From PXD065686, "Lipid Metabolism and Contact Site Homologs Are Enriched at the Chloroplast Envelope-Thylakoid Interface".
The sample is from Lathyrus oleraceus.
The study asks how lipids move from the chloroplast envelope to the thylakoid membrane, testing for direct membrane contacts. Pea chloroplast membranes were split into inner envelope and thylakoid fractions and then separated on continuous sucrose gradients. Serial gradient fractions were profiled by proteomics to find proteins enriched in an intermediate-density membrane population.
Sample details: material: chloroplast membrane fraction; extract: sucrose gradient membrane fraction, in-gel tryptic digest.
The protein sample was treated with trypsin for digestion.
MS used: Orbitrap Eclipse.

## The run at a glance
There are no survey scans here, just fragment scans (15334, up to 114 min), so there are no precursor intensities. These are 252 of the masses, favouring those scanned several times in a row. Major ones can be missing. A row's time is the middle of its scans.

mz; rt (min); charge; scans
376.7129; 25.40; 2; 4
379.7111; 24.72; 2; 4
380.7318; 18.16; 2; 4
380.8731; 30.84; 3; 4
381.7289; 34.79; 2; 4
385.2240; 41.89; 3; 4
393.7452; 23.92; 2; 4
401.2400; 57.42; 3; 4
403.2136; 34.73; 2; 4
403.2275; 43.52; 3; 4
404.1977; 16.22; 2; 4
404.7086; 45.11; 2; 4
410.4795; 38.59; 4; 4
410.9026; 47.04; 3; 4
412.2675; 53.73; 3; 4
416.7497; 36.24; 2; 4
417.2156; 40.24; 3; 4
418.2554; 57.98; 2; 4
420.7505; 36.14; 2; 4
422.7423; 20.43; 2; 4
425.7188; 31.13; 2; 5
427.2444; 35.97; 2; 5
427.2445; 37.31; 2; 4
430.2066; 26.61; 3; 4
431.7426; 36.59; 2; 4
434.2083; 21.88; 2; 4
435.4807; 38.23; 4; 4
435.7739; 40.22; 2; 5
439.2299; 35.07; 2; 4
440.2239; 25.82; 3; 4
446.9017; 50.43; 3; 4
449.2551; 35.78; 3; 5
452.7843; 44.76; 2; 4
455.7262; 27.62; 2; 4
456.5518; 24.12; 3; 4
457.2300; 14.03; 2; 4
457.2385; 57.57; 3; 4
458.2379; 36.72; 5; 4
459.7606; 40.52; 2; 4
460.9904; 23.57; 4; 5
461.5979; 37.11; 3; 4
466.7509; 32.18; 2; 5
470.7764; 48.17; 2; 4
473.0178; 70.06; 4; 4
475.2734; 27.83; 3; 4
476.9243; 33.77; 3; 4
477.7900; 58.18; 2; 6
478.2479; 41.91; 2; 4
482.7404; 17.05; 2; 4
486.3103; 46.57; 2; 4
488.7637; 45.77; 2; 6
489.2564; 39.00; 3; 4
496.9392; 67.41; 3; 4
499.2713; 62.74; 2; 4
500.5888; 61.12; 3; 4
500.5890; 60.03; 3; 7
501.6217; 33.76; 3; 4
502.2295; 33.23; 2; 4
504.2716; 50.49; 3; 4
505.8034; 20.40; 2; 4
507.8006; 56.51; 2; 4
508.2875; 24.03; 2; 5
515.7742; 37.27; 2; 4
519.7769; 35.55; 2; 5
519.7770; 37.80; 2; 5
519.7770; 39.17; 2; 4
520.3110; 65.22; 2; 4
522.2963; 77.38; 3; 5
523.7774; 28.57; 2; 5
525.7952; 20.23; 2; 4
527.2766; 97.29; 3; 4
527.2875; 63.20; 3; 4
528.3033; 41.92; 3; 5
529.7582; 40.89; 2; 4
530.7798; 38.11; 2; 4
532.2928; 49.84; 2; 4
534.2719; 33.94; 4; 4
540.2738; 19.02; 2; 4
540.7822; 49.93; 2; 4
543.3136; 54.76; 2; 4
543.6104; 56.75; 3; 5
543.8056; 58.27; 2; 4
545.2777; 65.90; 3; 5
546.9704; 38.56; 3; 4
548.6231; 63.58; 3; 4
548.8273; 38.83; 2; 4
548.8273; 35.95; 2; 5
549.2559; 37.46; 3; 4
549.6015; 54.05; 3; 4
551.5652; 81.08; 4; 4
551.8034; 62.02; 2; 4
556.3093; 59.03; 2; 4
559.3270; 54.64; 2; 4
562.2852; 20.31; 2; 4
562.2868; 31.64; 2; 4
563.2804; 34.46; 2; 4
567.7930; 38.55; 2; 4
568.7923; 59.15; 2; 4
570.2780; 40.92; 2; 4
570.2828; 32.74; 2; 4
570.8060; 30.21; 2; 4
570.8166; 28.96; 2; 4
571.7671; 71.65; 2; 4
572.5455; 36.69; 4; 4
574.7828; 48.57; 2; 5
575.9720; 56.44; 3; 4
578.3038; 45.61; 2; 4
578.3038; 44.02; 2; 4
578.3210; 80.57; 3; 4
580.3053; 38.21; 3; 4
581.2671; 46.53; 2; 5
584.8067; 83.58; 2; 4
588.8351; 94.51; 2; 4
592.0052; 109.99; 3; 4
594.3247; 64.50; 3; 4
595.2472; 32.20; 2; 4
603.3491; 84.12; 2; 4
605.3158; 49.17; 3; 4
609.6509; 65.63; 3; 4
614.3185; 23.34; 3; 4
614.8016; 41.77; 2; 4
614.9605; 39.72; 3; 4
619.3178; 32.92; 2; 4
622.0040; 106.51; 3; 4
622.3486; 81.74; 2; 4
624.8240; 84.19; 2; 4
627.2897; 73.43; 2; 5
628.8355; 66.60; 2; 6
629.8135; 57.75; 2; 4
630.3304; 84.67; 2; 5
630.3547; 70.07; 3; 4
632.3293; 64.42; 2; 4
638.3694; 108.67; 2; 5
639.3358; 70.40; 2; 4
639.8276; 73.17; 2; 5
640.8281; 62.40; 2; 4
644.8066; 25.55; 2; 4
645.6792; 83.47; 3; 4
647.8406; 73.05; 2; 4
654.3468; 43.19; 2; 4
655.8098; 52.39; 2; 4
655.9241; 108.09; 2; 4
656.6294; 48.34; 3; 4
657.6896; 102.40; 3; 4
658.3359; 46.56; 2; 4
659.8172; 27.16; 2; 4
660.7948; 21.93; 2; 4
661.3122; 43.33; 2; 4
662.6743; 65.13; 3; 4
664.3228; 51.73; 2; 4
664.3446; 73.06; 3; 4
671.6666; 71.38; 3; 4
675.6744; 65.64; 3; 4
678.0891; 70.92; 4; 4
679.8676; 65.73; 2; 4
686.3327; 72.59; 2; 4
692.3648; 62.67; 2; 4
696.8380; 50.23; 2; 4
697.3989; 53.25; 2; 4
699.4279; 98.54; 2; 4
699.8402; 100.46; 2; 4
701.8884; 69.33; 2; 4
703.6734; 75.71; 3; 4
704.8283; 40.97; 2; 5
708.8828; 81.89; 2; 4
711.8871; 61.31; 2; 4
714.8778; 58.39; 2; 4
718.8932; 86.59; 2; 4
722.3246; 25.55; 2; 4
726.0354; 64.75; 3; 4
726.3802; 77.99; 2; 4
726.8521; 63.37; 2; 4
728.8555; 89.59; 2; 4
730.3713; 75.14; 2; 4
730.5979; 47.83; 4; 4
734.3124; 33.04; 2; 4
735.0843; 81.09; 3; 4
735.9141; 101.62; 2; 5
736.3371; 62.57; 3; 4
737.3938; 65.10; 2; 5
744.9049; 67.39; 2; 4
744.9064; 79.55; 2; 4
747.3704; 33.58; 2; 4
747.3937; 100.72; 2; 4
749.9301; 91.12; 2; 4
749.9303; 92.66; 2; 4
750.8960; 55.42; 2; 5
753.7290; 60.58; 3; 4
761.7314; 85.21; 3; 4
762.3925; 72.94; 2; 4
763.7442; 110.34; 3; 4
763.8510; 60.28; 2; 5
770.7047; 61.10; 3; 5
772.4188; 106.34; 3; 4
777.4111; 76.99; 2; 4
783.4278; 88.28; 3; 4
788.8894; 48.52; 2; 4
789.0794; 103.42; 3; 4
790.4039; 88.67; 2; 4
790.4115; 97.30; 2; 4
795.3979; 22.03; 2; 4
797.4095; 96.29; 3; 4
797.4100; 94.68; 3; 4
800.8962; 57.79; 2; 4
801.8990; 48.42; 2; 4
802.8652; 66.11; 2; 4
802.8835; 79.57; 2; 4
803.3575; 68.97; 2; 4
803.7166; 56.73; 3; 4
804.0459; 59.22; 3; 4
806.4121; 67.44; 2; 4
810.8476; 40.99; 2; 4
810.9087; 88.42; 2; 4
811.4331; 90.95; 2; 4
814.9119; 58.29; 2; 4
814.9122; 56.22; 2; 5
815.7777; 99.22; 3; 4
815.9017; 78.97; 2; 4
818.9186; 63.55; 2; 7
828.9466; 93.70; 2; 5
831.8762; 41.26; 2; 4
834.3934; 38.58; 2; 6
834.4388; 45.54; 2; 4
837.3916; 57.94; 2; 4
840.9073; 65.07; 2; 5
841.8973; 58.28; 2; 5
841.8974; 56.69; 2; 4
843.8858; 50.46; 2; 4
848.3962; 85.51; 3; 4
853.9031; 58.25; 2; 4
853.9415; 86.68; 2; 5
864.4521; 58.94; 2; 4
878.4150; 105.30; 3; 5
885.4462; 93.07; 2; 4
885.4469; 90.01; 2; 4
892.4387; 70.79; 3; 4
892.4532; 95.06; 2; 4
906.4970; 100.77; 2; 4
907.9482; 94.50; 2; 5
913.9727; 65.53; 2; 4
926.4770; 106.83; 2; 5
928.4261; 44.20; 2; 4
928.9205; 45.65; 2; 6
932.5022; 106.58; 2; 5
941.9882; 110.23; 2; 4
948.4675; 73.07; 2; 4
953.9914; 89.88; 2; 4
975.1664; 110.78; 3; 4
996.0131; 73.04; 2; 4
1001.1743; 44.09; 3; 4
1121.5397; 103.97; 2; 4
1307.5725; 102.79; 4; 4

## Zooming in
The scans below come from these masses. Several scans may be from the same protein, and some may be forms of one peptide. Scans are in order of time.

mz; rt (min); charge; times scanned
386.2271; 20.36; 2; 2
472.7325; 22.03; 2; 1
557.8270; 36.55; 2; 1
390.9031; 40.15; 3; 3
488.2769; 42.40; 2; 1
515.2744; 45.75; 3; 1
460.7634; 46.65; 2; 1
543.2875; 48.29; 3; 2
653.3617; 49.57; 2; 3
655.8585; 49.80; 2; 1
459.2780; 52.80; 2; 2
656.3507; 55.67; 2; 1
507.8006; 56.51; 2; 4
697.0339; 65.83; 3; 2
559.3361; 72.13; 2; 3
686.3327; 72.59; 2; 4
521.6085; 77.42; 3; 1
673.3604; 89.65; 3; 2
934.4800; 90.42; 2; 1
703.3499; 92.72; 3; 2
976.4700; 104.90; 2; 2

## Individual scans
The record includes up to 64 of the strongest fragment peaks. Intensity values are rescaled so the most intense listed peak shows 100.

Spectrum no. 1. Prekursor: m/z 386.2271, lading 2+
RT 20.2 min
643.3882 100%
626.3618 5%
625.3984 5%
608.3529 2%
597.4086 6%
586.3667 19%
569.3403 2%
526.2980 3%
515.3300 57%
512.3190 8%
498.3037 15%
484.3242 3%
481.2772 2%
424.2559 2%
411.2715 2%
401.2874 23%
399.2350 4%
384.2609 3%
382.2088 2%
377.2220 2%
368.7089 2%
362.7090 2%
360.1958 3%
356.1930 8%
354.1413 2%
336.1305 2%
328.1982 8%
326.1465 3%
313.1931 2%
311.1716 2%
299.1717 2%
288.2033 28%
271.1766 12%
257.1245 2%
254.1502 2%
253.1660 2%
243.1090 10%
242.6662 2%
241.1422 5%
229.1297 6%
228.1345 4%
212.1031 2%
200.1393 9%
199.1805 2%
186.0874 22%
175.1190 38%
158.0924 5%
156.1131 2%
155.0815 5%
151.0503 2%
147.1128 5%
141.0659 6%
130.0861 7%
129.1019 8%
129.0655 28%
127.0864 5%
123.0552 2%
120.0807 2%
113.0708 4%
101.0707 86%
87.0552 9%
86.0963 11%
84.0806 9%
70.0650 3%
Matched peaks:
* 643.39 = y6
* 101.07 = a2
* 515.33 = y4
* 175.12 = y1
* 129.07 = b2
* 288.20 = y2
* 401.29 = y3
* 186.09 = b3
* 586.37 = y5
* 498.30 = y4-NH3
* 271.18 = y2-NH3
* 86.10 = L/I immonium
* 243.11 = int GAN
* 87.06 = N immonium
* 200.14 = int NI-CO
* 356.19 = int GANI
* 229.13 = a4
* 158.09 = a3
* 626.36 = y6-NH3
* 228.13 = int NI
* 384.26 = y3-NH3
* 354.14 = b5-NH3
* 299.17 = int ANI
* 569.34 = y5-NH3
* 257.12 = b4
* 377.22 = parent-H2O^2+
Putative peptide: GAGANILR (very high, 99%)

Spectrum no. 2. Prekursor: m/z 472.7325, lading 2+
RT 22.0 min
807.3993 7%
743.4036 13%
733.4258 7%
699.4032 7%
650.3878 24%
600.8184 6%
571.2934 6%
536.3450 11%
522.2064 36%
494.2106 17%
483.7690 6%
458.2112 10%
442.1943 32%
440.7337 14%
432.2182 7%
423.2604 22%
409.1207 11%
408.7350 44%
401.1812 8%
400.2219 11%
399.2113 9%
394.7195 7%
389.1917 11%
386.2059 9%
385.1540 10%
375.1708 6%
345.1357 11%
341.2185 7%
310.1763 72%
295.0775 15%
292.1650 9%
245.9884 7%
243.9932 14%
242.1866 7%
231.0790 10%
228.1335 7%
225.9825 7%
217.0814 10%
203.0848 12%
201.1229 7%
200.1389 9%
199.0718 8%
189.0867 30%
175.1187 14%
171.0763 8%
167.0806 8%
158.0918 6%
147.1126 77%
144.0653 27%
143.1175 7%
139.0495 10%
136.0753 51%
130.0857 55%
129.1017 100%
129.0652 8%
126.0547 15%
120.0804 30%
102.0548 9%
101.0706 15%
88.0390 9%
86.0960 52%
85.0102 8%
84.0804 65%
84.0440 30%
Matched peaks:
* 129.10 = y1-H2O
* 147.11 = y1
* 310.18 = y2
* 84.08 = K-NH3 immonium
* 130.09 = y1-NH3
* 86.10 = L/I immonium
* 136.08 = Y immonium
* 522.21 = b4
* 650.39 = y5
* 423.26 = y3
* 494.21 = a4
* 295.08 = b2
* 440.73 = parent-CH4SO^2+
* 409.12 = b3
* 536.35 = y4
* 231.08 = b2-CH4SO
* 292.17 = y2-H2O
* 399.21 = y6^2+
* 733.43 = y6-CH4SO
* 341.22 = int NII
* 375.17 = int M[Oxidation]NI
* 571.29 = b5-CH4SO
Putative peptide: M[Oxidation]M[Oxidation]NIIYK (very high, 99%)

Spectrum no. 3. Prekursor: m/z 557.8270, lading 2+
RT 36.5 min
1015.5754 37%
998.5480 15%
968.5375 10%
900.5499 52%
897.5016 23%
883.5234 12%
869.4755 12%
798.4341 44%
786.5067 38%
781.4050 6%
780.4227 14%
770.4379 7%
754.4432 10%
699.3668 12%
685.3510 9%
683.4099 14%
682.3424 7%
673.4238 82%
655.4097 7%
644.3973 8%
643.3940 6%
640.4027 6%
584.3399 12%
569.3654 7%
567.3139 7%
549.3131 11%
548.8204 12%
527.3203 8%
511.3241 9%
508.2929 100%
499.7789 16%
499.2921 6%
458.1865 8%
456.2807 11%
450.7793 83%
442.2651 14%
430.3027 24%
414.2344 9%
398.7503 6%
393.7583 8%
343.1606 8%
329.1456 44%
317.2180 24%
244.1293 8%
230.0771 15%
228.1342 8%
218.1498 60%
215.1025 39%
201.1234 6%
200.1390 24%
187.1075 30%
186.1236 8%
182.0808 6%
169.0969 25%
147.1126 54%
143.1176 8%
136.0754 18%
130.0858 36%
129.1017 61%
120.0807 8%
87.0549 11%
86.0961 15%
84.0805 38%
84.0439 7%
Matched peaks:
* 508.29 = y9^2+
* 450.78 = y8^2+
* 673.42 = y6
* 129.10 = y1-H2O
* 218.15 = y2
* 147.11 = y1
* 900.55 = y8
* 798.43 = b7
* 329.15 = b3
* 215.10 = b2
* 786.51 = y7
* 84.08 = K-NH3 immonium
* 1015.58 = y9
* 130.09 = y1-NH3
* 187.11 = a2
* 430.30 = y4
* 200.14 = y2-H2O
* 317.22 = y3
* 897.50 = b8
* 499.78 = y9-NH3^2+
* 998.55 = y9-NH3
* 86.10 = L/I immonium
* 230.08 = int DN
* 780.42 = b7-H2O
* 442.27 = y8-NH3^2+
* 548.82 = parent-H2O^2+
* 883.52 = y8-NH3
* 87.05 = N immonium
* 549.31 = parent-NH3^2+
* 456.28 = int DKLV
* 968.54 = b9
* 685.35 = b6
* 244.13 = int DK
* 393.76 = y7^2+
* 343.16 = int DNL
* 458.19 = int DNLD
* 228.13 = int NL
* 655.41 = y6-H2O
* 770.44 = a7
* 201.12 = y2-NH3
* 781.41 = b7-NH3
* 499.29 = y9-H2O^2+
Putative peptide: VDNLDKLVAK (very high, 99%)

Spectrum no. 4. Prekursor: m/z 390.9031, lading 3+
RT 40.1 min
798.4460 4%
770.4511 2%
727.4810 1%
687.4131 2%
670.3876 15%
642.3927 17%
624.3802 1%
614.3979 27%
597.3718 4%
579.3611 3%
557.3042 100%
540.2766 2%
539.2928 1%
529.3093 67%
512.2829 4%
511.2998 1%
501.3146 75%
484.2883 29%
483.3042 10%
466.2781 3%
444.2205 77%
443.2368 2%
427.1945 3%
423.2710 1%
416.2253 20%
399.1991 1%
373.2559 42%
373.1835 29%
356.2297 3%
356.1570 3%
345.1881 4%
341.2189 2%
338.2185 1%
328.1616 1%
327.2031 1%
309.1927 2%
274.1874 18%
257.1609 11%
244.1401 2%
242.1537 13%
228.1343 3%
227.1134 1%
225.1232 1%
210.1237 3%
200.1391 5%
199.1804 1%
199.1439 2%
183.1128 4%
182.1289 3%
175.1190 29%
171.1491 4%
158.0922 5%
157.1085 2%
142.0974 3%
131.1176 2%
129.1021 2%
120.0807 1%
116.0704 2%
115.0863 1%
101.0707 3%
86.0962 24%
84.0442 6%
Matched peaks:
* 557.30 = b5
* 444.22 = b4
* 501.31 = y4
* 529.31 = a5
* 373.26 = y3
* 175.12 = y1
* 373.18 = b3
* 484.29 = y4-NH3
* 614.40 = y5
* 86.10 = L/I immonium
* 416.23 = a4
* 274.19 = y2
* 642.39 = a6
* 670.39 = b6
* 257.16 = y2-NH3
* 483.30 = y4-H2O
* 84.04 = E-H2O immonium
* 158.09 = y1-NH3
* 200.14 = int QV-CO
* 345.19 = a3
* 798.45 = b7
* 597.37 = y5-NH3
* 171.15 = int VV-CO
* 101.07 = Q immonium
* 228.13 = int QV
* 427.19 = b4-NH3
* 356.23 = y3-NH3
* 356.16 = b3-NH3
* 770.45 = a7
* 157.11 = y1-H2O
* 199.14 = int VV
* 341.22 = int LQV
* 540.28 = b5-NH3
* 244.14 = b2
* 727.48 = y6
* 539.29 = b5-H2O
* 327.20 = int QVV
* 227.11 = b2-NH3
Putative peptide: RSEALLQVVR (very high, 99%)

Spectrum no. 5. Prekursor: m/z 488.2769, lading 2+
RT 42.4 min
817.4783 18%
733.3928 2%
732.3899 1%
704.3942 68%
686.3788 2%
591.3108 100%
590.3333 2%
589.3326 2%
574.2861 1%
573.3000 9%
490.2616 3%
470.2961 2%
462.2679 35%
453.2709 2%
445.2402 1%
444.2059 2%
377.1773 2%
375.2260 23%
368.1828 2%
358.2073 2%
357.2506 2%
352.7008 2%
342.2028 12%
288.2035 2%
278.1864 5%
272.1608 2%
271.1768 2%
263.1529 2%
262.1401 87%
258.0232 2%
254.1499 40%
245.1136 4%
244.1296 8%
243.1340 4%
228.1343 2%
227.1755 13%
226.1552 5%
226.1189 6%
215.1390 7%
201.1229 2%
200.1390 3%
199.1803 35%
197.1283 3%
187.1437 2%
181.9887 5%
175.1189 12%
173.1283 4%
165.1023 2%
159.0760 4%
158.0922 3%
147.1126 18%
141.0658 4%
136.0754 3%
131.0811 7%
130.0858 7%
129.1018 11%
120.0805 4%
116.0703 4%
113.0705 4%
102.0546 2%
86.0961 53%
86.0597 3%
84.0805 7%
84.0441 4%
Matched peaks:
* 591.31 = y5
* 704.39 = y6
* 86.10 = L/I immonium
* 254.15 = b3-H2O
* 199.18 = int LI-CO
* 462.27 = y4
* 817.48 = y7
* 227.18 = int LI
* 175.12 = y1
* 573.30 = y5-H2O
* 215.14 = int TL
* 131.08 = a2
* 173.13 = int SL-CO
* 84.04 = E-H2O immonium
* 141.07 = b2-H2O
* 243.13 = int IE
* 159.08 = b2
* 197.13 = int TL-H2O
* 158.09 = y1-NH3
* 272.16 = b3
* 187.14 = int TL-CO
* 271.18 = y2-NH3
* 288.20 = y2
* 201.12 = int SL
* 352.70 = y6^2+
* 102.05 = E immonium
* 358.21 = y3-NH3
* 686.38 = y6-H2O
* 574.29 = y5-NH3
* 445.24 = y4-NH3
Putative peptide: GTLIESSLR (very high, 99%)

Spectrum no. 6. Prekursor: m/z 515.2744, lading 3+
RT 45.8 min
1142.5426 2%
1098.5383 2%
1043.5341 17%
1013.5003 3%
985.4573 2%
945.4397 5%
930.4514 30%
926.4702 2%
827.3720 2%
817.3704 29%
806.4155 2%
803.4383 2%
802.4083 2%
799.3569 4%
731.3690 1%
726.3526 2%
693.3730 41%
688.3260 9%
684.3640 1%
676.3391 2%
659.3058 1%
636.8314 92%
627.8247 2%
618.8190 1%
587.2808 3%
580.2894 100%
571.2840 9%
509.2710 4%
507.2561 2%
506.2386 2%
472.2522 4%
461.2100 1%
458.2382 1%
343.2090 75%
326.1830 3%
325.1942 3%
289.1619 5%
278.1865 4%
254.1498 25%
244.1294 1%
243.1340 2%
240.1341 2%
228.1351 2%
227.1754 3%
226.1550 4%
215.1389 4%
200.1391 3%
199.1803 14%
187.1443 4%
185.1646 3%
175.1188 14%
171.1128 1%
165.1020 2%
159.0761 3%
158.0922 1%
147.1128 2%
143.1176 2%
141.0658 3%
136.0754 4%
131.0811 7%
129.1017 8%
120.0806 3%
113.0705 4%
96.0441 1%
Relative to scan 5, this peptide measures about 568.26 Da heavier. Shared peaks include that scan's b2 and y1. Shifted by that mass, divided by the ion's charge: scan 5's y6^2+ to 636.83 (y11^2+ here).
Matched peaks:
* 580.29 = y10^2+
* 636.83 = y11^2+
* 343.21 = y3
* 693.37 = y12^2+
* 254.15 = b3-H2O
* 199.18 = int LI-CO
* 175.12 = y1
* 571.28 = y10-H2O^2+
* 131.08 = a2
* 187.14 = int TL-CO
* 472.25 = y8^2+
* 509.27 = parent-H2O^3+
* 215.14 = int TL
* 141.07 = b2-H2O
* 159.08 = b2
* 326.18 = y3-NH3
* 227.18 = int LI
* 587.28 = y5
* 1013.50 = y9-NH3
* 627.82 = y11-H2O^2+
* 1142.54 = y10-NH3
* 243.13 = int IE
* 726.35 = y6-NH3
* 926.47 = y8-NH3
* 507.26 = y9-NH3^2+
* 684.36 = y12-H2O^2+
* 458.24 = y4
* 158.09 = y1-NH3
Putative peptide: GTLIESSLREDPAR (very high, 99%)

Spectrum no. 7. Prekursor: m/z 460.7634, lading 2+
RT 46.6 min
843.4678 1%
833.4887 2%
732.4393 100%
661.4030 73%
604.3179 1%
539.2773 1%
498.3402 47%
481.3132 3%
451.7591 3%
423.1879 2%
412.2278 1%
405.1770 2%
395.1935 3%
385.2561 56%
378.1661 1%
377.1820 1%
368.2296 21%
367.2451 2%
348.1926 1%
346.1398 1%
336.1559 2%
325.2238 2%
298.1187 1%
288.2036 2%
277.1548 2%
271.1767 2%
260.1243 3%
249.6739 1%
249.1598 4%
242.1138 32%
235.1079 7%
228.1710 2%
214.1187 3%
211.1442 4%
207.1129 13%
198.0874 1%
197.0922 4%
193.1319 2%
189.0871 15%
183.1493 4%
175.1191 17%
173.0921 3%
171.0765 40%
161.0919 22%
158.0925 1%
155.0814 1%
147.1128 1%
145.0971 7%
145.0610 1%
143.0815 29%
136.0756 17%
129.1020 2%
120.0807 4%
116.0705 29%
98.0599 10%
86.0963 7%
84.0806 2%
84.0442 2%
Matched peaks:
* 732.44 = y6
* 661.40 = y5
* 385.26 = y3
* 498.34 = y4
* 171.08 = b2-H2O
* 242.11 = b3-H2O
* 161.09 = a2
* 368.23 = y3-NH3
* 175.12 = y1
* 136.08 = Y immonium
* 189.09 = b2
* 207.11 = int AY-CO
* 235.11 = int AY
* 145.10 = int TA-CO
* 86.10 = L/I immonium
* 211.14 = int LP
* 183.15 = int LP-CO
* 249.16 = int YL-CO
* 481.31 = y4-NH3
* 395.19 = a4
* 260.12 = b3
* 173.09 = int TA
* 451.76 = parent-H2O^2+
* 271.18 = y2-NH3
* 367.25 = y3-H2O
* 405.18 = b4-H2O
* 277.15 = int YL
* 336.16 = int TAY
* 288.20 = y2
* 423.19 = b4
* 833.49 = y7
* 348.19 = int AYL
* 158.09 = y1-NH3
* 155.08 = int TA-H2O
* 249.67 = y4^2+
Putative peptide: STAYLPLR (very high, 99%)

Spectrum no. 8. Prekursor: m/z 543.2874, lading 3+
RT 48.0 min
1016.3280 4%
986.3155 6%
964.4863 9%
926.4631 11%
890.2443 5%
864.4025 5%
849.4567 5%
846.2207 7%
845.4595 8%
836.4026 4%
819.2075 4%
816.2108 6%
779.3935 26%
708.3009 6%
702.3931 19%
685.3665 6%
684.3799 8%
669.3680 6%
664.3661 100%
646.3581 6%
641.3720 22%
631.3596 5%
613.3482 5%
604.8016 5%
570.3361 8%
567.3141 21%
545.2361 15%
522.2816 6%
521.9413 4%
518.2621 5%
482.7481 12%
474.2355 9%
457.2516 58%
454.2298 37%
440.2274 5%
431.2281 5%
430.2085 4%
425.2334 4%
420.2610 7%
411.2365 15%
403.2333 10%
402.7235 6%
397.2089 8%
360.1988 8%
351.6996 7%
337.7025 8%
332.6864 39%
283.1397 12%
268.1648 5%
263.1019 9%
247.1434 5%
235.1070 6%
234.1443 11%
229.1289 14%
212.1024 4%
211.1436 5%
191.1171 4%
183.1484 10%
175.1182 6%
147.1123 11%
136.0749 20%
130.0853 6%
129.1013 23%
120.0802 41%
Matched peaks:
* 664.37 = y6
* 120.08 = F immonium
* 332.69 = y6^2+
* 454.23 = y4
* 779.39 = y7
* 129.10 = b2^2+
* 567.31 = y5
* 136.07 = Y immonium
* 702.39 = b7
* 545.24 = int PGGAFD
* 482.75 = b9^2+
* 283.14 = int PGGA
* 926.46 = y8
* 147.11 = y1
* 234.14 = y2
* 403.23 = b3-NH3
* 183.15 = int PL-CO
* 263.10 = int FD
* 474.24 = b9-NH3^2+
* 964.49 = b9
* 397.21 = y3
* 684.38 = b7-H2O
* 420.26 = b3
* 351.70 = b7^2+
* 130.09 = y1-NH3
* 235.11 = int FD-CO
* 646.36 = y6-H2O
* 685.37 = b7-NH3
* 613.35 = b6-H2O
* 211.14 = int PL
* 431.23 = int PLGY
* 518.26 = int PLGYS
* 849.46 = b8
* 604.80 = y12^2+
* 268.16 = int PLG
* 631.36 = b6
* 430.21 = int PGGAF
* 212.10 = int PGG
* 425.23 = b8^2+
Putative peptide: KKYPGGAFDPLGYSK (very high, 99%)

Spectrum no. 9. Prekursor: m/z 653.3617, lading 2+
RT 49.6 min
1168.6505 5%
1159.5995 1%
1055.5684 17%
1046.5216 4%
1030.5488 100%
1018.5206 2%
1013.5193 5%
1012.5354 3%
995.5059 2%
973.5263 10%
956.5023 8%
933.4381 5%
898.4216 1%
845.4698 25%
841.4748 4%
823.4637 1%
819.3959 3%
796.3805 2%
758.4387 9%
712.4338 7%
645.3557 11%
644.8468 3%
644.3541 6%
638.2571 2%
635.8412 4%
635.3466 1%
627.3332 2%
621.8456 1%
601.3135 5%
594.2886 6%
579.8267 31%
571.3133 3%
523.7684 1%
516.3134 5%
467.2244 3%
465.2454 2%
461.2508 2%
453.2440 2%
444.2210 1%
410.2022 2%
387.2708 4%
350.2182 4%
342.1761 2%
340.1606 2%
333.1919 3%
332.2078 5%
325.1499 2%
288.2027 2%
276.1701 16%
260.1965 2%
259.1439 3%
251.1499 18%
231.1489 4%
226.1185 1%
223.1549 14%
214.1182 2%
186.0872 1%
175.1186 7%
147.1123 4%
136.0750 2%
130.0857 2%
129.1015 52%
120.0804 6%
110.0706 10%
Matched peaks:
* 1030.55 = y9
* 579.83 = y10^2+
* 845.47 = y7
* 276.17 = b2
* 645.36 = y5
* 973.53 = y8
* 758.44 = y6
* 956.50 = y8-NH3
* 175.12 = y1
* 120.08 = F immonium
* 644.35 = parent-H2O^2+
* 516.31 = y4
* 1013.52 = y9-NH3
* 387.27 = y3
* 1012.54 = y9-H2O
* 571.31 = y10-NH3^2+
* 644.85 = parent-NH3^2+
* 333.19 = b3
* 259.14 = b2-NH3
* 461.25 = b4
* 1018.52 = b9
* 288.20 = y2
* 444.22 = b4-NH3
* 186.09 = int GQ
Putative peptide: FKGQSIEEVLR (very high, 99%)
Likely interfering peptide: HLVDEPQNLIK [z=2] - y1 147.11, b2 251.15, y2 260.20, b3 350.22, b4 465.25, b5 594.29, y6 712.43, b7 819.40, y7 841.47, b8 933.44, b9 1046.52, y9 1055.57, y10 1168.65

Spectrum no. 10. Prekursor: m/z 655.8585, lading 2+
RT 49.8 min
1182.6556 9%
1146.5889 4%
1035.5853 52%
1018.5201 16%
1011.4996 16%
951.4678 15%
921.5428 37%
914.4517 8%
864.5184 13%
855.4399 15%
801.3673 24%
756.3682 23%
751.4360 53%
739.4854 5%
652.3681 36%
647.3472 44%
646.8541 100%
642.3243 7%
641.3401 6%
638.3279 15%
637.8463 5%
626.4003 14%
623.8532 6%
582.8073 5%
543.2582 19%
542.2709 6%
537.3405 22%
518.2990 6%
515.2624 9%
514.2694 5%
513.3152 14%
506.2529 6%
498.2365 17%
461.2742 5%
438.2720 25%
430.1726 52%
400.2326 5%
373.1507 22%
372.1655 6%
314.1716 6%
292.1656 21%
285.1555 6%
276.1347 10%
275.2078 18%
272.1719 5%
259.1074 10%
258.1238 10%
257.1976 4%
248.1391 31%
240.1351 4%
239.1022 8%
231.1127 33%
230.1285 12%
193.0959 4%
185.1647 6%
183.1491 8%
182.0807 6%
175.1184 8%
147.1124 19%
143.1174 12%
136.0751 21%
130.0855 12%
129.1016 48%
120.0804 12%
Matched peaks:
* 646.85 = parent-H2O^2+
* 751.44 = y6
* 430.17 = b4-NH3
* 1035.59 = y9
* 129.10 = y1-H2O
* 647.35 = parent-NH3^2+
* 921.54 = y8
* 652.37 = y5
* 248.14 = a2
* 438.27 = y3
* 756.37 = b7-H2O
* 537.34 = y4
* 373.15 = b3-NH3
* 136.08 = Y immonium
* 292.17 = int YK
* 147.11 = y1
* 543.26 = b5-NH3
* 275.21 = y2
* 855.44 = b8-H2O
* 864.52 = y7
* 120.08 = F immonium
* 130.09 = y1-NH3
* 259.11 = b2-NH3
* 276.13 = b2
* 258.12 = b2-H2O
* 1182.66 = y10
* 642.32 = b6-NH3
* 518.30 = y9^2+
* 542.27 = b5-H2O
* 372.17 = b3-H2O
* 314.17 = int VDV
* 285.16 = int NGL
* 641.34 = b6-H2O
* 461.27 = y8^2+
* 582.81 = b10^2+
* 1146.59 = b10-H2O
* 257.20 = y2-H2O
Putative peptide: QFNGLVDVYKK (very high, 99%)

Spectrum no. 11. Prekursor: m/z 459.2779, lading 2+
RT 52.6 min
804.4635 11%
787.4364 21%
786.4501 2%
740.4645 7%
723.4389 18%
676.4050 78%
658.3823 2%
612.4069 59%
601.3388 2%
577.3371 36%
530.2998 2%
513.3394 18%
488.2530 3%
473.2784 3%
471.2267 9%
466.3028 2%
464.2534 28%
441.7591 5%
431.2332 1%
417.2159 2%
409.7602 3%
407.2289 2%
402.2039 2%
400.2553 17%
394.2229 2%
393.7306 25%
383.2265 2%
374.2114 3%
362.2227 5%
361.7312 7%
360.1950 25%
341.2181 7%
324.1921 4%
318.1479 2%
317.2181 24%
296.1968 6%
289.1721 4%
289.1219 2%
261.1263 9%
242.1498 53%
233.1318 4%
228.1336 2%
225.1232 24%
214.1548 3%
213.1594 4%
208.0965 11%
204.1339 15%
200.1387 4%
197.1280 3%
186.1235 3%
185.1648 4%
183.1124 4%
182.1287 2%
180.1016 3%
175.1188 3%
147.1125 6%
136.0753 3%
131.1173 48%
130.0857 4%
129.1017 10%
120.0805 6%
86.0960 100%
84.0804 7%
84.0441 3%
Matched peaks:
* 86.10 = L/I immonium
* 676.41 = y6
* 612.41 = y6-CH4SO
* 242.15 = b2
* 577.34 = y5
* 464.25 = y4
* 360.20 = int VIM[Oxidation]
* 225.12 = b2-NH3
* 317.22 = y3
* 787.44 = y7-NH3
* 513.34 = y5-CH4SO
* 400.26 = y4-CH4SO
* 204.13 = y2
* 804.46 = y7
* 129.10 = y1-H2O
* 261.13 = int IM[Oxidation]
* 740.46 = y7-CH4SO
* 84.08 = K-NH3 immonium
* 341.22 = b3
* 147.11 = y1
* 324.19 = b3-NH3
* 185.16 = int VI-CO
* 213.16 = int VI
* 289.17 = y5^2+
* 130.09 = y1-NH3
* 233.13 = int IM[Oxidation]-CO
* 200.14 = int QV-CO
* 84.04 = Q-NH3 immonium
* 186.12 = y2-H2O
* 473.28 = int VIM[Oxidation]L
* 214.15 = a2
* 374.21 = int IM[Oxidation]L
* 488.25 = int QVIM[Oxidation]
* 318.15 = int M[Oxidation]LG
* 228.13 = int QV
* 394.22 = y7-NH3^2+
* 601.34 = b5
* 431.23 = int IM[Oxidation]LG
Putative peptide: LQVIM[Oxidation]LGK (very high, 99%)

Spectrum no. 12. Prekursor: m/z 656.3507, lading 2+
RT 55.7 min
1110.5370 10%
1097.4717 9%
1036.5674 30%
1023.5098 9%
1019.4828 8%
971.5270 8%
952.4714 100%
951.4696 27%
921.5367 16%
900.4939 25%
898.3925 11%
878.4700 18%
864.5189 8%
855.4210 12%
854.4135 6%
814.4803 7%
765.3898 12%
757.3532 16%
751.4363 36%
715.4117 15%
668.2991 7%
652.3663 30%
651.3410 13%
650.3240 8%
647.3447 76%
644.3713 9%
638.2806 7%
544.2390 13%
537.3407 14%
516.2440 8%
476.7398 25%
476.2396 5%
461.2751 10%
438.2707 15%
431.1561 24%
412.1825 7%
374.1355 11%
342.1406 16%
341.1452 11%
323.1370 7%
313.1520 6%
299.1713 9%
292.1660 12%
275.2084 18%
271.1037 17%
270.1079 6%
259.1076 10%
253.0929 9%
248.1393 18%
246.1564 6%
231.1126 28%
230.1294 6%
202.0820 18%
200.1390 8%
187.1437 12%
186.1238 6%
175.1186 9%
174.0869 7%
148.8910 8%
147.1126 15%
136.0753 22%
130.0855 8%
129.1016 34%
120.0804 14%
Matched peaks:
* 647.34 = parent-H2O^2+
* 751.44 = y6
* 129.10 = y1-H2O
* 652.37 = y5
* 1036.57 = y9
* 431.16 = b4-NH3
* 136.08 = Y immonium
* 275.21 = y2
* 248.14 = a2
* 757.35 = b7-H2O
* 921.54 = y8
* 438.27 = y3
* 147.11 = y1
* 537.34 = y4
* 120.08 = F immonium
* 544.24 = b5-NH3
* 292.17 = int YK
* 374.14 = b3-NH3
* 259.11 = b2-NH3
* 461.28 = y8^2+
* 130.09 = y1-NH3
* 864.52 = y7
* 1019.48 = b9-H2O
Putative peptide: QFDGLVDVYKK (very high, 99%)

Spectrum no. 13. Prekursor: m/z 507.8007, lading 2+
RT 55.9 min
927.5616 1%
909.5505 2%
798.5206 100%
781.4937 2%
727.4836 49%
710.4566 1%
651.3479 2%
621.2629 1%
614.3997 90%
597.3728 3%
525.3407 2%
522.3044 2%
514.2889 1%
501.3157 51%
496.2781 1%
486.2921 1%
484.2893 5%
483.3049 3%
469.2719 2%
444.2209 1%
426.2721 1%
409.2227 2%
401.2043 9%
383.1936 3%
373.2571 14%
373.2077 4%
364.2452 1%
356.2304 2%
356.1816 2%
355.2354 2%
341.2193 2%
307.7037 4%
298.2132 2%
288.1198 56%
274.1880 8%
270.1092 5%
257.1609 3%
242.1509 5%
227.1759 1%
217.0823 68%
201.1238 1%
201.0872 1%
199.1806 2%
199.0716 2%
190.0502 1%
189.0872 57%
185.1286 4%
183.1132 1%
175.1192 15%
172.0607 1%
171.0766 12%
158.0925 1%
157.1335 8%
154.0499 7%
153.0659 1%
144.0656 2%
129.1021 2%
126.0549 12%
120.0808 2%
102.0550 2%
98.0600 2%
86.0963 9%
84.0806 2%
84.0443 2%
Relative to scan 4, this peptide measures about 156.10 Da lighter. Shared peaks include that scan's y1, y2, y3, y4, y5 and y6. Moved by the same mass: scan 4's b3 to 217.08 (b2 here), b4 to 288.12 (b3 here), b5 to 401.20 (b4 here), b6 to 514.29 (b5 here).
Matched peaks:
* 798.52 = y7
* 614.40 = y5
* 217.08 = b2
* 189.09 = a2
* 288.12 = b3
* 501.32 = y4
* 727.48 = y6
* 175.12 = y1
* 373.26 = y3
* 86.10 = L/I immonium
* 401.20 = b4
* 157.13 = int AL-CO
* 274.19 = y2
* 484.29 = y4-NH3
* 270.11 = b3-H2O
* 242.15 = int LQ
* 373.21 = a4
* 185.13 = int AL
* 307.70 = y5^2+
* 483.30 = y4-H2O
* 383.19 = b4-H2O
* 257.16 = y2-NH3
* 597.37 = y5-NH3
* 341.22 = int LQV
* 84.04 = E-H2O immonium
* 199.07 = b2-H2O
* 199.18 = int LL-CO
* 356.23 = y3-NH3
* 102.06 = E immonium
* 355.24 = int LLQ
* 781.49 = y7-NH3
* 909.55 = y8-H2O
* 298.21 = int ALL
* 514.29 = b5
* 426.27 = int ALLQ
* 710.46 = y6-NH3
* 496.28 = b5-H2O
* 158.09 = y1-NH3
* 227.18 = int LL
* 201.09 = int EA
* 486.29 = a5
* 364.25 = y6^2+
* 927.56 = y8
Putative peptide: SEALLQVVR (very high, 99%)

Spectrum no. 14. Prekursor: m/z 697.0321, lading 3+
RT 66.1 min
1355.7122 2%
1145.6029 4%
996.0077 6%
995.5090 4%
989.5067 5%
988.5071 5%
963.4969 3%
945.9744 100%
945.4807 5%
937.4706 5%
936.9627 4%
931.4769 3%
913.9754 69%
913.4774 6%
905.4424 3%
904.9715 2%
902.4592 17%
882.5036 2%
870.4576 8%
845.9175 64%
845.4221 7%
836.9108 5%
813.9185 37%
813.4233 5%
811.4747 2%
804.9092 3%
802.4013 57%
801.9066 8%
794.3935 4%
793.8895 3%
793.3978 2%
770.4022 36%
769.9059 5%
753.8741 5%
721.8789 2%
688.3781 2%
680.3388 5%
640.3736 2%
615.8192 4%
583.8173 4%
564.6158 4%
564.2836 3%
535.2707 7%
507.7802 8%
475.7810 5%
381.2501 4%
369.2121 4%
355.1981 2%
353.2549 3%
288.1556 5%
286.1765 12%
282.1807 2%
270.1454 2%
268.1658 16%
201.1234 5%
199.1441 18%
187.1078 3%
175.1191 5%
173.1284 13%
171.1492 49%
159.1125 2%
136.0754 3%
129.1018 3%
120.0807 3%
Matched peaks:
* 945.97 = y17^2+
* 913.98 = y17-CH4SO^2+
* 845.92 = y15^2+
* 802.40 = y14^2+
* 171.15 = a2
* 813.92 = y15-CH4SO^2+
* 770.40 = y14-CH4SO^2+
* 199.14 = b2
* 902.46 = y16^2+
* 268.17 = b3-H2O
* 173.13 = int SI-CO
* 286.18 = b3
* 870.46 = y16-CH4SO^2+
* 507.78 = y9^2+
* 996.01 = y18^2+ isotope
* 753.87 = y13^2+
* 175.12 = y1
* 937.47 = y17-H2O^2+ isotope
* 475.78 = y9-CH4SO^2+
* 201.12 = int SI
* 680.34 = y12^2+
* 288.16 = int SIS
* 836.91 = y15-H2O^2+
* 381.25 = b4-H2O
* 615.82 = y11^2+
* 583.82 = y11-CH4SO^2+
* 794.39 = y14-NH3^2+ isotope
* 995.51 = y18^2+
* 936.96 = y17-H2O^2+
* 793.89 = y14-NH3^2+
* 120.08 = F immonium
* 187.11 = int VS
* 270.15 = int SIS-H2O
* 793.40 = y14-H2O^2+
* 159.11 = int VS-CO
* 721.88 = y13-CH4SO^2+
Putative peptide: VVSISPFQ[Deamidated]SEGPRPVM[Oxidation]VSR (very high, 98%)

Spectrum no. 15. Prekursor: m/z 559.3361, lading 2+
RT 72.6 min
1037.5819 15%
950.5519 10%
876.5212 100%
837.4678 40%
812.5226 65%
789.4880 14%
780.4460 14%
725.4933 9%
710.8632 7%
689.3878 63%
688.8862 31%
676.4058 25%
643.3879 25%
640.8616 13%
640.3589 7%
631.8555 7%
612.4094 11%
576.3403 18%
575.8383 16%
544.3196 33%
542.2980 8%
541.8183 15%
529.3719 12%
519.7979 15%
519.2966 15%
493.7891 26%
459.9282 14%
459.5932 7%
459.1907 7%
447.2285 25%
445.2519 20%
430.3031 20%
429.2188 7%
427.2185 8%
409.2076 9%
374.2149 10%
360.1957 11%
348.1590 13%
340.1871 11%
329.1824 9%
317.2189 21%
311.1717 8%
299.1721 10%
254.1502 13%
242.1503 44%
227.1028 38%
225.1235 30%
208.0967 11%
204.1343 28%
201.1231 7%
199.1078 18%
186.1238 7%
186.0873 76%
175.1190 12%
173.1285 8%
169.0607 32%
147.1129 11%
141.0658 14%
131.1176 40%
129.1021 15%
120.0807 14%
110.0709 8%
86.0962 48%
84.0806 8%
Matched peaks:
* 876.52 = y8
* 812.52 = y8-CH4SO
* 86.10 = L/I immonium
* 242.15 = b2
* 225.12 = b2-NH3
* 204.13 = y2
* 493.79 = y9-H2O^2+
* 676.41 = y6
* 447.23 = int SIM[Oxidation]V
* 317.22 = y3
* 430.30 = y4
* 129.10 = y1-H2O
* 789.49 = y7
* 348.16 = int SIM[Oxidation]
* 529.37 = y5
* 612.41 = y6-CH4SO
* 147.11 = y1
* 360.20 = int IM[Oxidation]V
* 329.18 = b3
* 725.49 = y7-CH4SO
* 311.17 = b3-H2O
* 84.08 = K-NH3 immonium
* 186.12 = y2-H2O
Putative peptide: LQSIM[Oxidation]VLLGK (very high, 99%)

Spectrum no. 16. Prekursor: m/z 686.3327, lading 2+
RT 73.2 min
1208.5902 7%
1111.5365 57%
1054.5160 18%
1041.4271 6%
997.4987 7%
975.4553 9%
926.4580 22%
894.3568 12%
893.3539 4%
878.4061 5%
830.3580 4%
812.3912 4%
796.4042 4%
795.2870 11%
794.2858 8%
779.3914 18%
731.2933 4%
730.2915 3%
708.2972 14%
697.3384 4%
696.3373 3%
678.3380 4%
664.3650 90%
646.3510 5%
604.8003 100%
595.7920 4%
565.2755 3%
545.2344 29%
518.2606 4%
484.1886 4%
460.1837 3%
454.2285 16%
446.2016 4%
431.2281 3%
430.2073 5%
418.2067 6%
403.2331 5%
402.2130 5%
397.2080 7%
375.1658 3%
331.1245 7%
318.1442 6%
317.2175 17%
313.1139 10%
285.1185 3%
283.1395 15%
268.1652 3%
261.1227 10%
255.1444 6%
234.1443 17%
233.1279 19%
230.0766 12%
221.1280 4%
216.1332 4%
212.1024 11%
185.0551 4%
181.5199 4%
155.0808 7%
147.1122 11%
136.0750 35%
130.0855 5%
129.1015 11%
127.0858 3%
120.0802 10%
Against scan 8, the neutral mass is about 256.19 Da lighter. Recurring here: scan 8's y1, y2, y3, y4, y6, y7, y8 and y12^2+. Shifted by that mass: scan 8's b6 to 375.17 (b4 here), b7 to 446.20 (b5 here), b9 to 708.30 (b7 here).
Matched peaks:
* 604.80 = y12^2+
* 664.37 = y6
* 1111.54 = y11
* 136.08 = Y immonium
* 545.23 = int PGGAFD
* 926.46 = y8
* 233.13 = a2
* 1054.52 = y10
* 779.39 = y7
* 234.14 = y2
* 454.23 = y4
* 283.14 = int PGGA
* 708.30 = b7
* 129.10 = y1-H2O
* 147.11 = y1
* 212.10 = int PGG
* 261.12 = b2
* 120.08 = F immonium
* 975.46 = b10
* 1208.59 = y12
* 997.50 = y9
* 155.08 = int PG
* 397.21 = y3
* 418.21 = a5
* 318.14 = b3
* 646.35 = y6-H2O
* 130.09 = y1-NH3
* 430.21 = int PGGAF
* 518.26 = int PLGYS
* 595.79 = y12-H2O^2+
* 446.20 = b5
* 216.13 = y2-H2O
* 431.23 = int PLGY
* 127.09 = int PG-CO
* 375.17 = b4
* 268.17 = int PLG
Putative peptide: YPGGAFDPLGYSK (very high, 99%)

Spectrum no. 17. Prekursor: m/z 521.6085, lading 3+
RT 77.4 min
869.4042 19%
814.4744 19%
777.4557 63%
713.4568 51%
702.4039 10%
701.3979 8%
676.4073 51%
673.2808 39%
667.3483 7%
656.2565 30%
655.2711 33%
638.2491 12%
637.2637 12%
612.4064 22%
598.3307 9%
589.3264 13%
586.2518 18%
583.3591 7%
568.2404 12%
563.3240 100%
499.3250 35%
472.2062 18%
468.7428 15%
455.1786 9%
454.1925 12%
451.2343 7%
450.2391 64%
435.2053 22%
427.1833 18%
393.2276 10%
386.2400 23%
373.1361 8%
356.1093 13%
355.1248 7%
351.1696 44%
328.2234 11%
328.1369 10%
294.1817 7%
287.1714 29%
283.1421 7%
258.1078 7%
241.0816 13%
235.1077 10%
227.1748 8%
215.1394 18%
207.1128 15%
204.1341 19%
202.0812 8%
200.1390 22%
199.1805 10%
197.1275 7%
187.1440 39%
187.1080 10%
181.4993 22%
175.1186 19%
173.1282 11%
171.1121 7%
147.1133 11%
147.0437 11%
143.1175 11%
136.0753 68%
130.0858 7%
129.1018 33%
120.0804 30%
Matched peaks:
* 563.32 = y5
* 450.24 = y4
* 777.46 = y7
* 676.41 = y6
* 713.46 = y7-CH4SO
* 351.17 = y3
* 673.28 = b6
* 187.14 = int LT-CO
* 499.33 = y5-CH4SO
* 655.27 = b6-H2O
* 129.10 = y1-H2O
* 656.26 = b6-NH3
* 287.17 = y3-CH4SO
* 386.24 = y4-CH4SO
* 612.41 = y6-CH4SO
* 869.40 = b8-H2O
* 204.13 = y2
* 472.21 = b4
* 215.14 = int LT
* 586.25 = b5
* 241.08 = b2-NH3
* 356.11 = b3-NH3
* 454.19 = b4-H2O
* 568.24 = b5-H2O
* 328.22 = int LTI
* 147.11 = y1
* 199.18 = int IL-CO
* 187.11 = y2-NH3
* 455.18 = b4-NH3
* 227.17 = int IL
* 202.08 = int NS
* 373.14 = b3
* 130.09 = y1-NH3
* 258.11 = b2
* 197.13 = int LT-H2O
* 355.12 = b3-H2O
Putative peptide: QEDVNSLTILVM[Oxidation]GK (very high, 99%)

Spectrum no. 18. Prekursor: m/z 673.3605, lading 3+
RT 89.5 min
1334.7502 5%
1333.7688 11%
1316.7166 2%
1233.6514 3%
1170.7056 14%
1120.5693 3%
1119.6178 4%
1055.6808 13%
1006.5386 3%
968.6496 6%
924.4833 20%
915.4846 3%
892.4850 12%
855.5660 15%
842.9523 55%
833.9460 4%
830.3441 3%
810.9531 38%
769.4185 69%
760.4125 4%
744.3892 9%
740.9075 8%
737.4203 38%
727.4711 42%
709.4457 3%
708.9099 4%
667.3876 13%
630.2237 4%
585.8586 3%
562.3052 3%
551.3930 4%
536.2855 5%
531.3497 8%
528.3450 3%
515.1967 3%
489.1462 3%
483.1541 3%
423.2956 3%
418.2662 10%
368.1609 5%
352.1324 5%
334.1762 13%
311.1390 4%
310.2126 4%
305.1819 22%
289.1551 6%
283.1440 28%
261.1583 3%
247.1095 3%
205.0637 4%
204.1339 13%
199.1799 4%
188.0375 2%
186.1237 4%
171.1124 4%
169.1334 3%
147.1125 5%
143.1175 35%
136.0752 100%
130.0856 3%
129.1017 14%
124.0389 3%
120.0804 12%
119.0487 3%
Matched peaks:
* 136.08 = Y immonium
* 769.42 = y14^2+
* 842.95 = y15^2+
* 727.47 = y7
* 737.42 = y14-CH4SO^2+
* 810.95 = y15-CH4SO^2+
* 143.12 = a2
* 283.14 = int YF-CO
* 305.18 = y3
* 924.48 = y16^2+
* 855.57 = y8
* 1170.71 = y11
* 129.10 = y1-H2O
* 334.18 = b3
* 204.13 = y2
* 667.39 = y12^2+
* 1055.68 = y10
* 892.49 = y16-CH4SO^2+
* 120.08 = F immonium
* 1333.77 = y12
* 418.27 = y4
* 740.91 = y13^2+
* 531.35 = y5
* 968.65 = y9
* 147.11 = y1
* 352.13 = int FGM[Oxidation]
* 368.16 = int YFG
* 171.11 = b2
* 311.14 = int YF
* 708.91 = y13-CH4SO^2+
* 205.06 = int GM[Oxidation]
* 760.41 = y14-H2O^2+
* 833.95 = y15-H2O^2+
* 186.12 = y2-H2O
* 310.21 = int PVL
* 515.20 = int YFGM[Oxidation]
* 483.15 = int GM[Oxidation]YD
* 585.86 = y11^2+
* 528.35 = y10^2+
* 562.31 = y15^3+
* 915.48 = y16-H2O^2+
* 130.09 = y1-NH3
* 423.30 = int PVLL
Putative peptide: GLYFGM[Oxidation]YDSLKPVLLTGK (very high, 99%)

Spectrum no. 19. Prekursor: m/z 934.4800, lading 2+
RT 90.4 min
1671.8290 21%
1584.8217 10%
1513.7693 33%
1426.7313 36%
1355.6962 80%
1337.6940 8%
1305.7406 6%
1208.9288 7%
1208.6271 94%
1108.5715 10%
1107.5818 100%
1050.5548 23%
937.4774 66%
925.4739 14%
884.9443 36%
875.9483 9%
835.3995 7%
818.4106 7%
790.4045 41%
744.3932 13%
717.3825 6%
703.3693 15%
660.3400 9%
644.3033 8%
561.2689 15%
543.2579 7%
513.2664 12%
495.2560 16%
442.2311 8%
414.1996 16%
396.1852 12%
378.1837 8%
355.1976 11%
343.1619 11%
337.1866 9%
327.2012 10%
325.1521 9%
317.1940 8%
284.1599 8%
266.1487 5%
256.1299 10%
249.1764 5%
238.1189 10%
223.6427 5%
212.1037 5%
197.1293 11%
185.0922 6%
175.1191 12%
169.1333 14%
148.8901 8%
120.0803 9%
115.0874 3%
Matched peaks:
* 1107.58 = y11
* 1208.63 = y12
* 1355.70 = y13
* 937.48 = y9
* 790.40 = y8
* 1426.73 = y14
* 884.94 = y18^2+
* 1513.77 = y15
* 1050.55 = y10
* 1671.83 = y17
* 495.26 = b6-H2O
* 414.20 = int PSASA
* 703.37 = y7
* 561.27 = int PSASAF
* 169.13 = a2
* 925.47 = parent-H2O^2+
* 175.12 = y1
* 513.27 = b6
* 343.16 = int PSAS
* 355.20 = b4
* 197.13 = b2
* 238.12 = int PSA-H2O
* 256.13 = int PSA
* 327.20 = a4
* 1584.82 = y16
* 660.34 = b7
* 875.95 = y18-H2O^2+
* 337.19 = b4-H2O
* 120.08 = F immonium
* 1337.69 = y13-H2O
* 317.19 = y3
* 284.16 = b3
* 442.23 = b5
* 818.41 = b9
* 185.09 = int PS
* 266.15 = b3-H2O
Putative peptide: VPSASAFTGLFSGTEVAAR (very high, 99%)

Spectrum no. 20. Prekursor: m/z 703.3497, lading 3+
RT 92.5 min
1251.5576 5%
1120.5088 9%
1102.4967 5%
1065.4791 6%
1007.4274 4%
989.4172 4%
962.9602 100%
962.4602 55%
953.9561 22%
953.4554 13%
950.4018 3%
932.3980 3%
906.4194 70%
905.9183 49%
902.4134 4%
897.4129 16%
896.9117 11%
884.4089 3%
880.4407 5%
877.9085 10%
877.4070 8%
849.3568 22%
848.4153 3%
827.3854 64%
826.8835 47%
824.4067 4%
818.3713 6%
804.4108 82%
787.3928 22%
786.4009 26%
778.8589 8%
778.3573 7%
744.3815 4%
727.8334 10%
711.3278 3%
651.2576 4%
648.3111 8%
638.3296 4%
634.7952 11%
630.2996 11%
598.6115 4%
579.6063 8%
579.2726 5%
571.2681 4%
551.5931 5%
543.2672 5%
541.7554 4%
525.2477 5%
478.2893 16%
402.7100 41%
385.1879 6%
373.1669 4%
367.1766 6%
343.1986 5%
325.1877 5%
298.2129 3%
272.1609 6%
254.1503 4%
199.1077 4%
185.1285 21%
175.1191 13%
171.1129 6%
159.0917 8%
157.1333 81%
Matched peaks:
* 962.96 = y15^2+ isotope
* 804.41 = y6
* 157.13 = a2
* 906.42 = y14^2+ isotope
* 827.39 = y12^2+ isotope
* 962.46 = y15^2+
* 905.92 = y14^2+
* 826.88 = y12^2+
* 402.71 = y6^2+
* 786.40 = y6-H2O
* 953.96 = y15-NH3^2+
* 849.36 = int PTWWYD
* 185.13 = b2
* 478.29 = y3
* 897.41 = y14-NH3^2+
* 953.46 = y15-H2O^2+
* 175.12 = y1
* 896.91 = y14-H2O^2+
* 630.30 = int PNDFR
* 634.80 = y9^2+
* 727.83 = y10^2+
* 877.91 = y13^2+ isotope
* 877.41 = y13^2+
* 778.86 = y11^2+ isotope
* 159.09 = W immonium
* 778.36 = y11^2+
* 818.37 = y12-NH3^2+
* 171.11 = int LG
* 367.18 = int PTW-H2O
* 1065.48 = y8-NH3
* 272.16 = int LGT
* 385.19 = int PTW
* 1251.56 = y9-NH3
* 902.41 = y7-NH3
* 651.26 = int WWYD
* 541.76 = y8^2+
* 373.17 = int WW
* 254.15 = int LGT-H2O
* 199.11 = int TP
* 571.27 = int PTWW
* 298.21 = b3
Putative peptide: AILGTPTWWYDPNDFRR (very high, 99%)

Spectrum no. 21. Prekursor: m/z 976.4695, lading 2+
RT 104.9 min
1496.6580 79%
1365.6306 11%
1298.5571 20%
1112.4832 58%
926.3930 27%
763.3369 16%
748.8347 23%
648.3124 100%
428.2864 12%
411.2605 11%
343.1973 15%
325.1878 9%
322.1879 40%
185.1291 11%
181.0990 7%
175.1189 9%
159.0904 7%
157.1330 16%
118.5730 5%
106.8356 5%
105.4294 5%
Relative to scan 20, this peptide measures about 156.10 Da lighter. Recurring here: that scan's b2 and y1. Shifted by that mass, divided by the ion's charge: scan 20's y3 to 322.19 (y2 here), y6 to 648.31 (y5 here), y12^2+ to 748.83 (y11^2+ here).
Matched peaks:
* 648.31 = y5
* 1496.66 = y11
* 1112.48 = y8
* 322.19 = y2
* 926.39 = y7
* 748.83 = y11^2+
* 1298.56 = y9
* 157.13 = a2
* 763.34 = y6
* 185.13 = b2
* 175.12 = y1
* 159.09 = W immonium
Putative peptide: AILGTPTWWYDPNDFR (very high, 99%)

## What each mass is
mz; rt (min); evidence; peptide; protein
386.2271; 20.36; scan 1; GAGANILR; ADP/ATP translocase (A0A9D5AIV8)
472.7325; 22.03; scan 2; M[Oxidation]M[Oxidation]NIIYK; Acyl-activating enzyme 16 (A0A9D4ZWQ7)
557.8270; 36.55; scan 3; VDNLDKLVAK; TOC34
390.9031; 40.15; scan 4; RSEALLQVVR; TOC34
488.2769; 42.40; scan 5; GTLIESSLR; PsbP domain-containing protein 7 (A0A9D4WB77)
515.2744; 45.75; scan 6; GTLIESSLREDPAR; PsbP domain-containing protein 7 (A0A9D4WB77)
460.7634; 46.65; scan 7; STAYLPLR; Small ribosomal subunit protein bS1c (A0A9D5BN94)
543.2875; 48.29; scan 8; KKYPGGAFDPLGYSK; Chlorophyll a-b binding protein, chloroplastic (A0A9D5GWC2)
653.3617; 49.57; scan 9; FKGQSIEEVLR; Uncharacterized protein (A0A9D5A426)
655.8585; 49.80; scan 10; QFNGLVDVYKK; ADP/ATP translocase (A0A9D5AIV8)
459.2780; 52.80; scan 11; LQVIM[Oxidation]LGK; a variant or close relative of ADP/ATP translocase (A0A9D5AIV8)
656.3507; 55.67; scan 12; QFDGLVDVYKK; ADP/ATP translocase (A0A9D5AIV8) (or a close relative)
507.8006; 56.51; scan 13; SEALLQVVR; TOC34
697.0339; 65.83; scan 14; VVSISPFQ[Deamidated]SEGPRPVM[Oxidation]VSR; TOC34
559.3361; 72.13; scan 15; LQSIM[Oxidation]VLLGK; Uncharacterized protein (A0A9D5A426)
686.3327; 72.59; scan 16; YPGGAFDPLGYSK; Chlorophyll a-b binding protein, chloroplastic (A0A9D5GWC2)
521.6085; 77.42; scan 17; QEDVNSLTILVM[Oxidation]GK; TOC34
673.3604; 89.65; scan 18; GLYFGM[Oxidation]YDSLKPVLLTGK; ADP/ATP translocase (A0A9D5AIV8)
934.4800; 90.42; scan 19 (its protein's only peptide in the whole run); VPSASAFTGLFSGTEVAAR; Uncharacterized protein (A0A9D4W7T9) (rests on one peptide)
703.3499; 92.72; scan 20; AILGTPTWWYDPNDFRR; Uncharacterized protein (A0A9D5A426)
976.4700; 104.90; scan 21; AILGTPTWWYDPNDFR; Uncharacterized protein (A0A9D5A426)

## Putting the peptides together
- Scans 1, 10, 11, 12 and 18: 5 peptides of ADP/ATP translocase (KIW84_055775, A0A9D5AIV8) or of its close relatives.
- Scans 3, 4, 13, 14 and 17: 5 peptides of Translocase of chloroplast 34 (TOC34, Q41009). These scans cover residues 34-47, 64-82, 134-143 and 181-190 of its 310 residues.
- Scans 5 and 6: 2 peptides of PsbP domain-containing protein 7 (KIW84_064069, A0A9D4WB77). These scans cover residues 207-220 of its 281 residues.
- Scans 8 and 16: 2 peptides of Chlorophyll a-b binding protein, chloroplastic (KIW84_012438, A0A9D5GWC2). These scans cover residues 166-180 of its 242 residues.
- Scans 9, 15, 20 and 21: 4 peptides of Uncharacterized protein (KIW84_061211, A0A9D5A426). These scans cover residues 145-155, 241-250 and 269-285 of its 297 residues.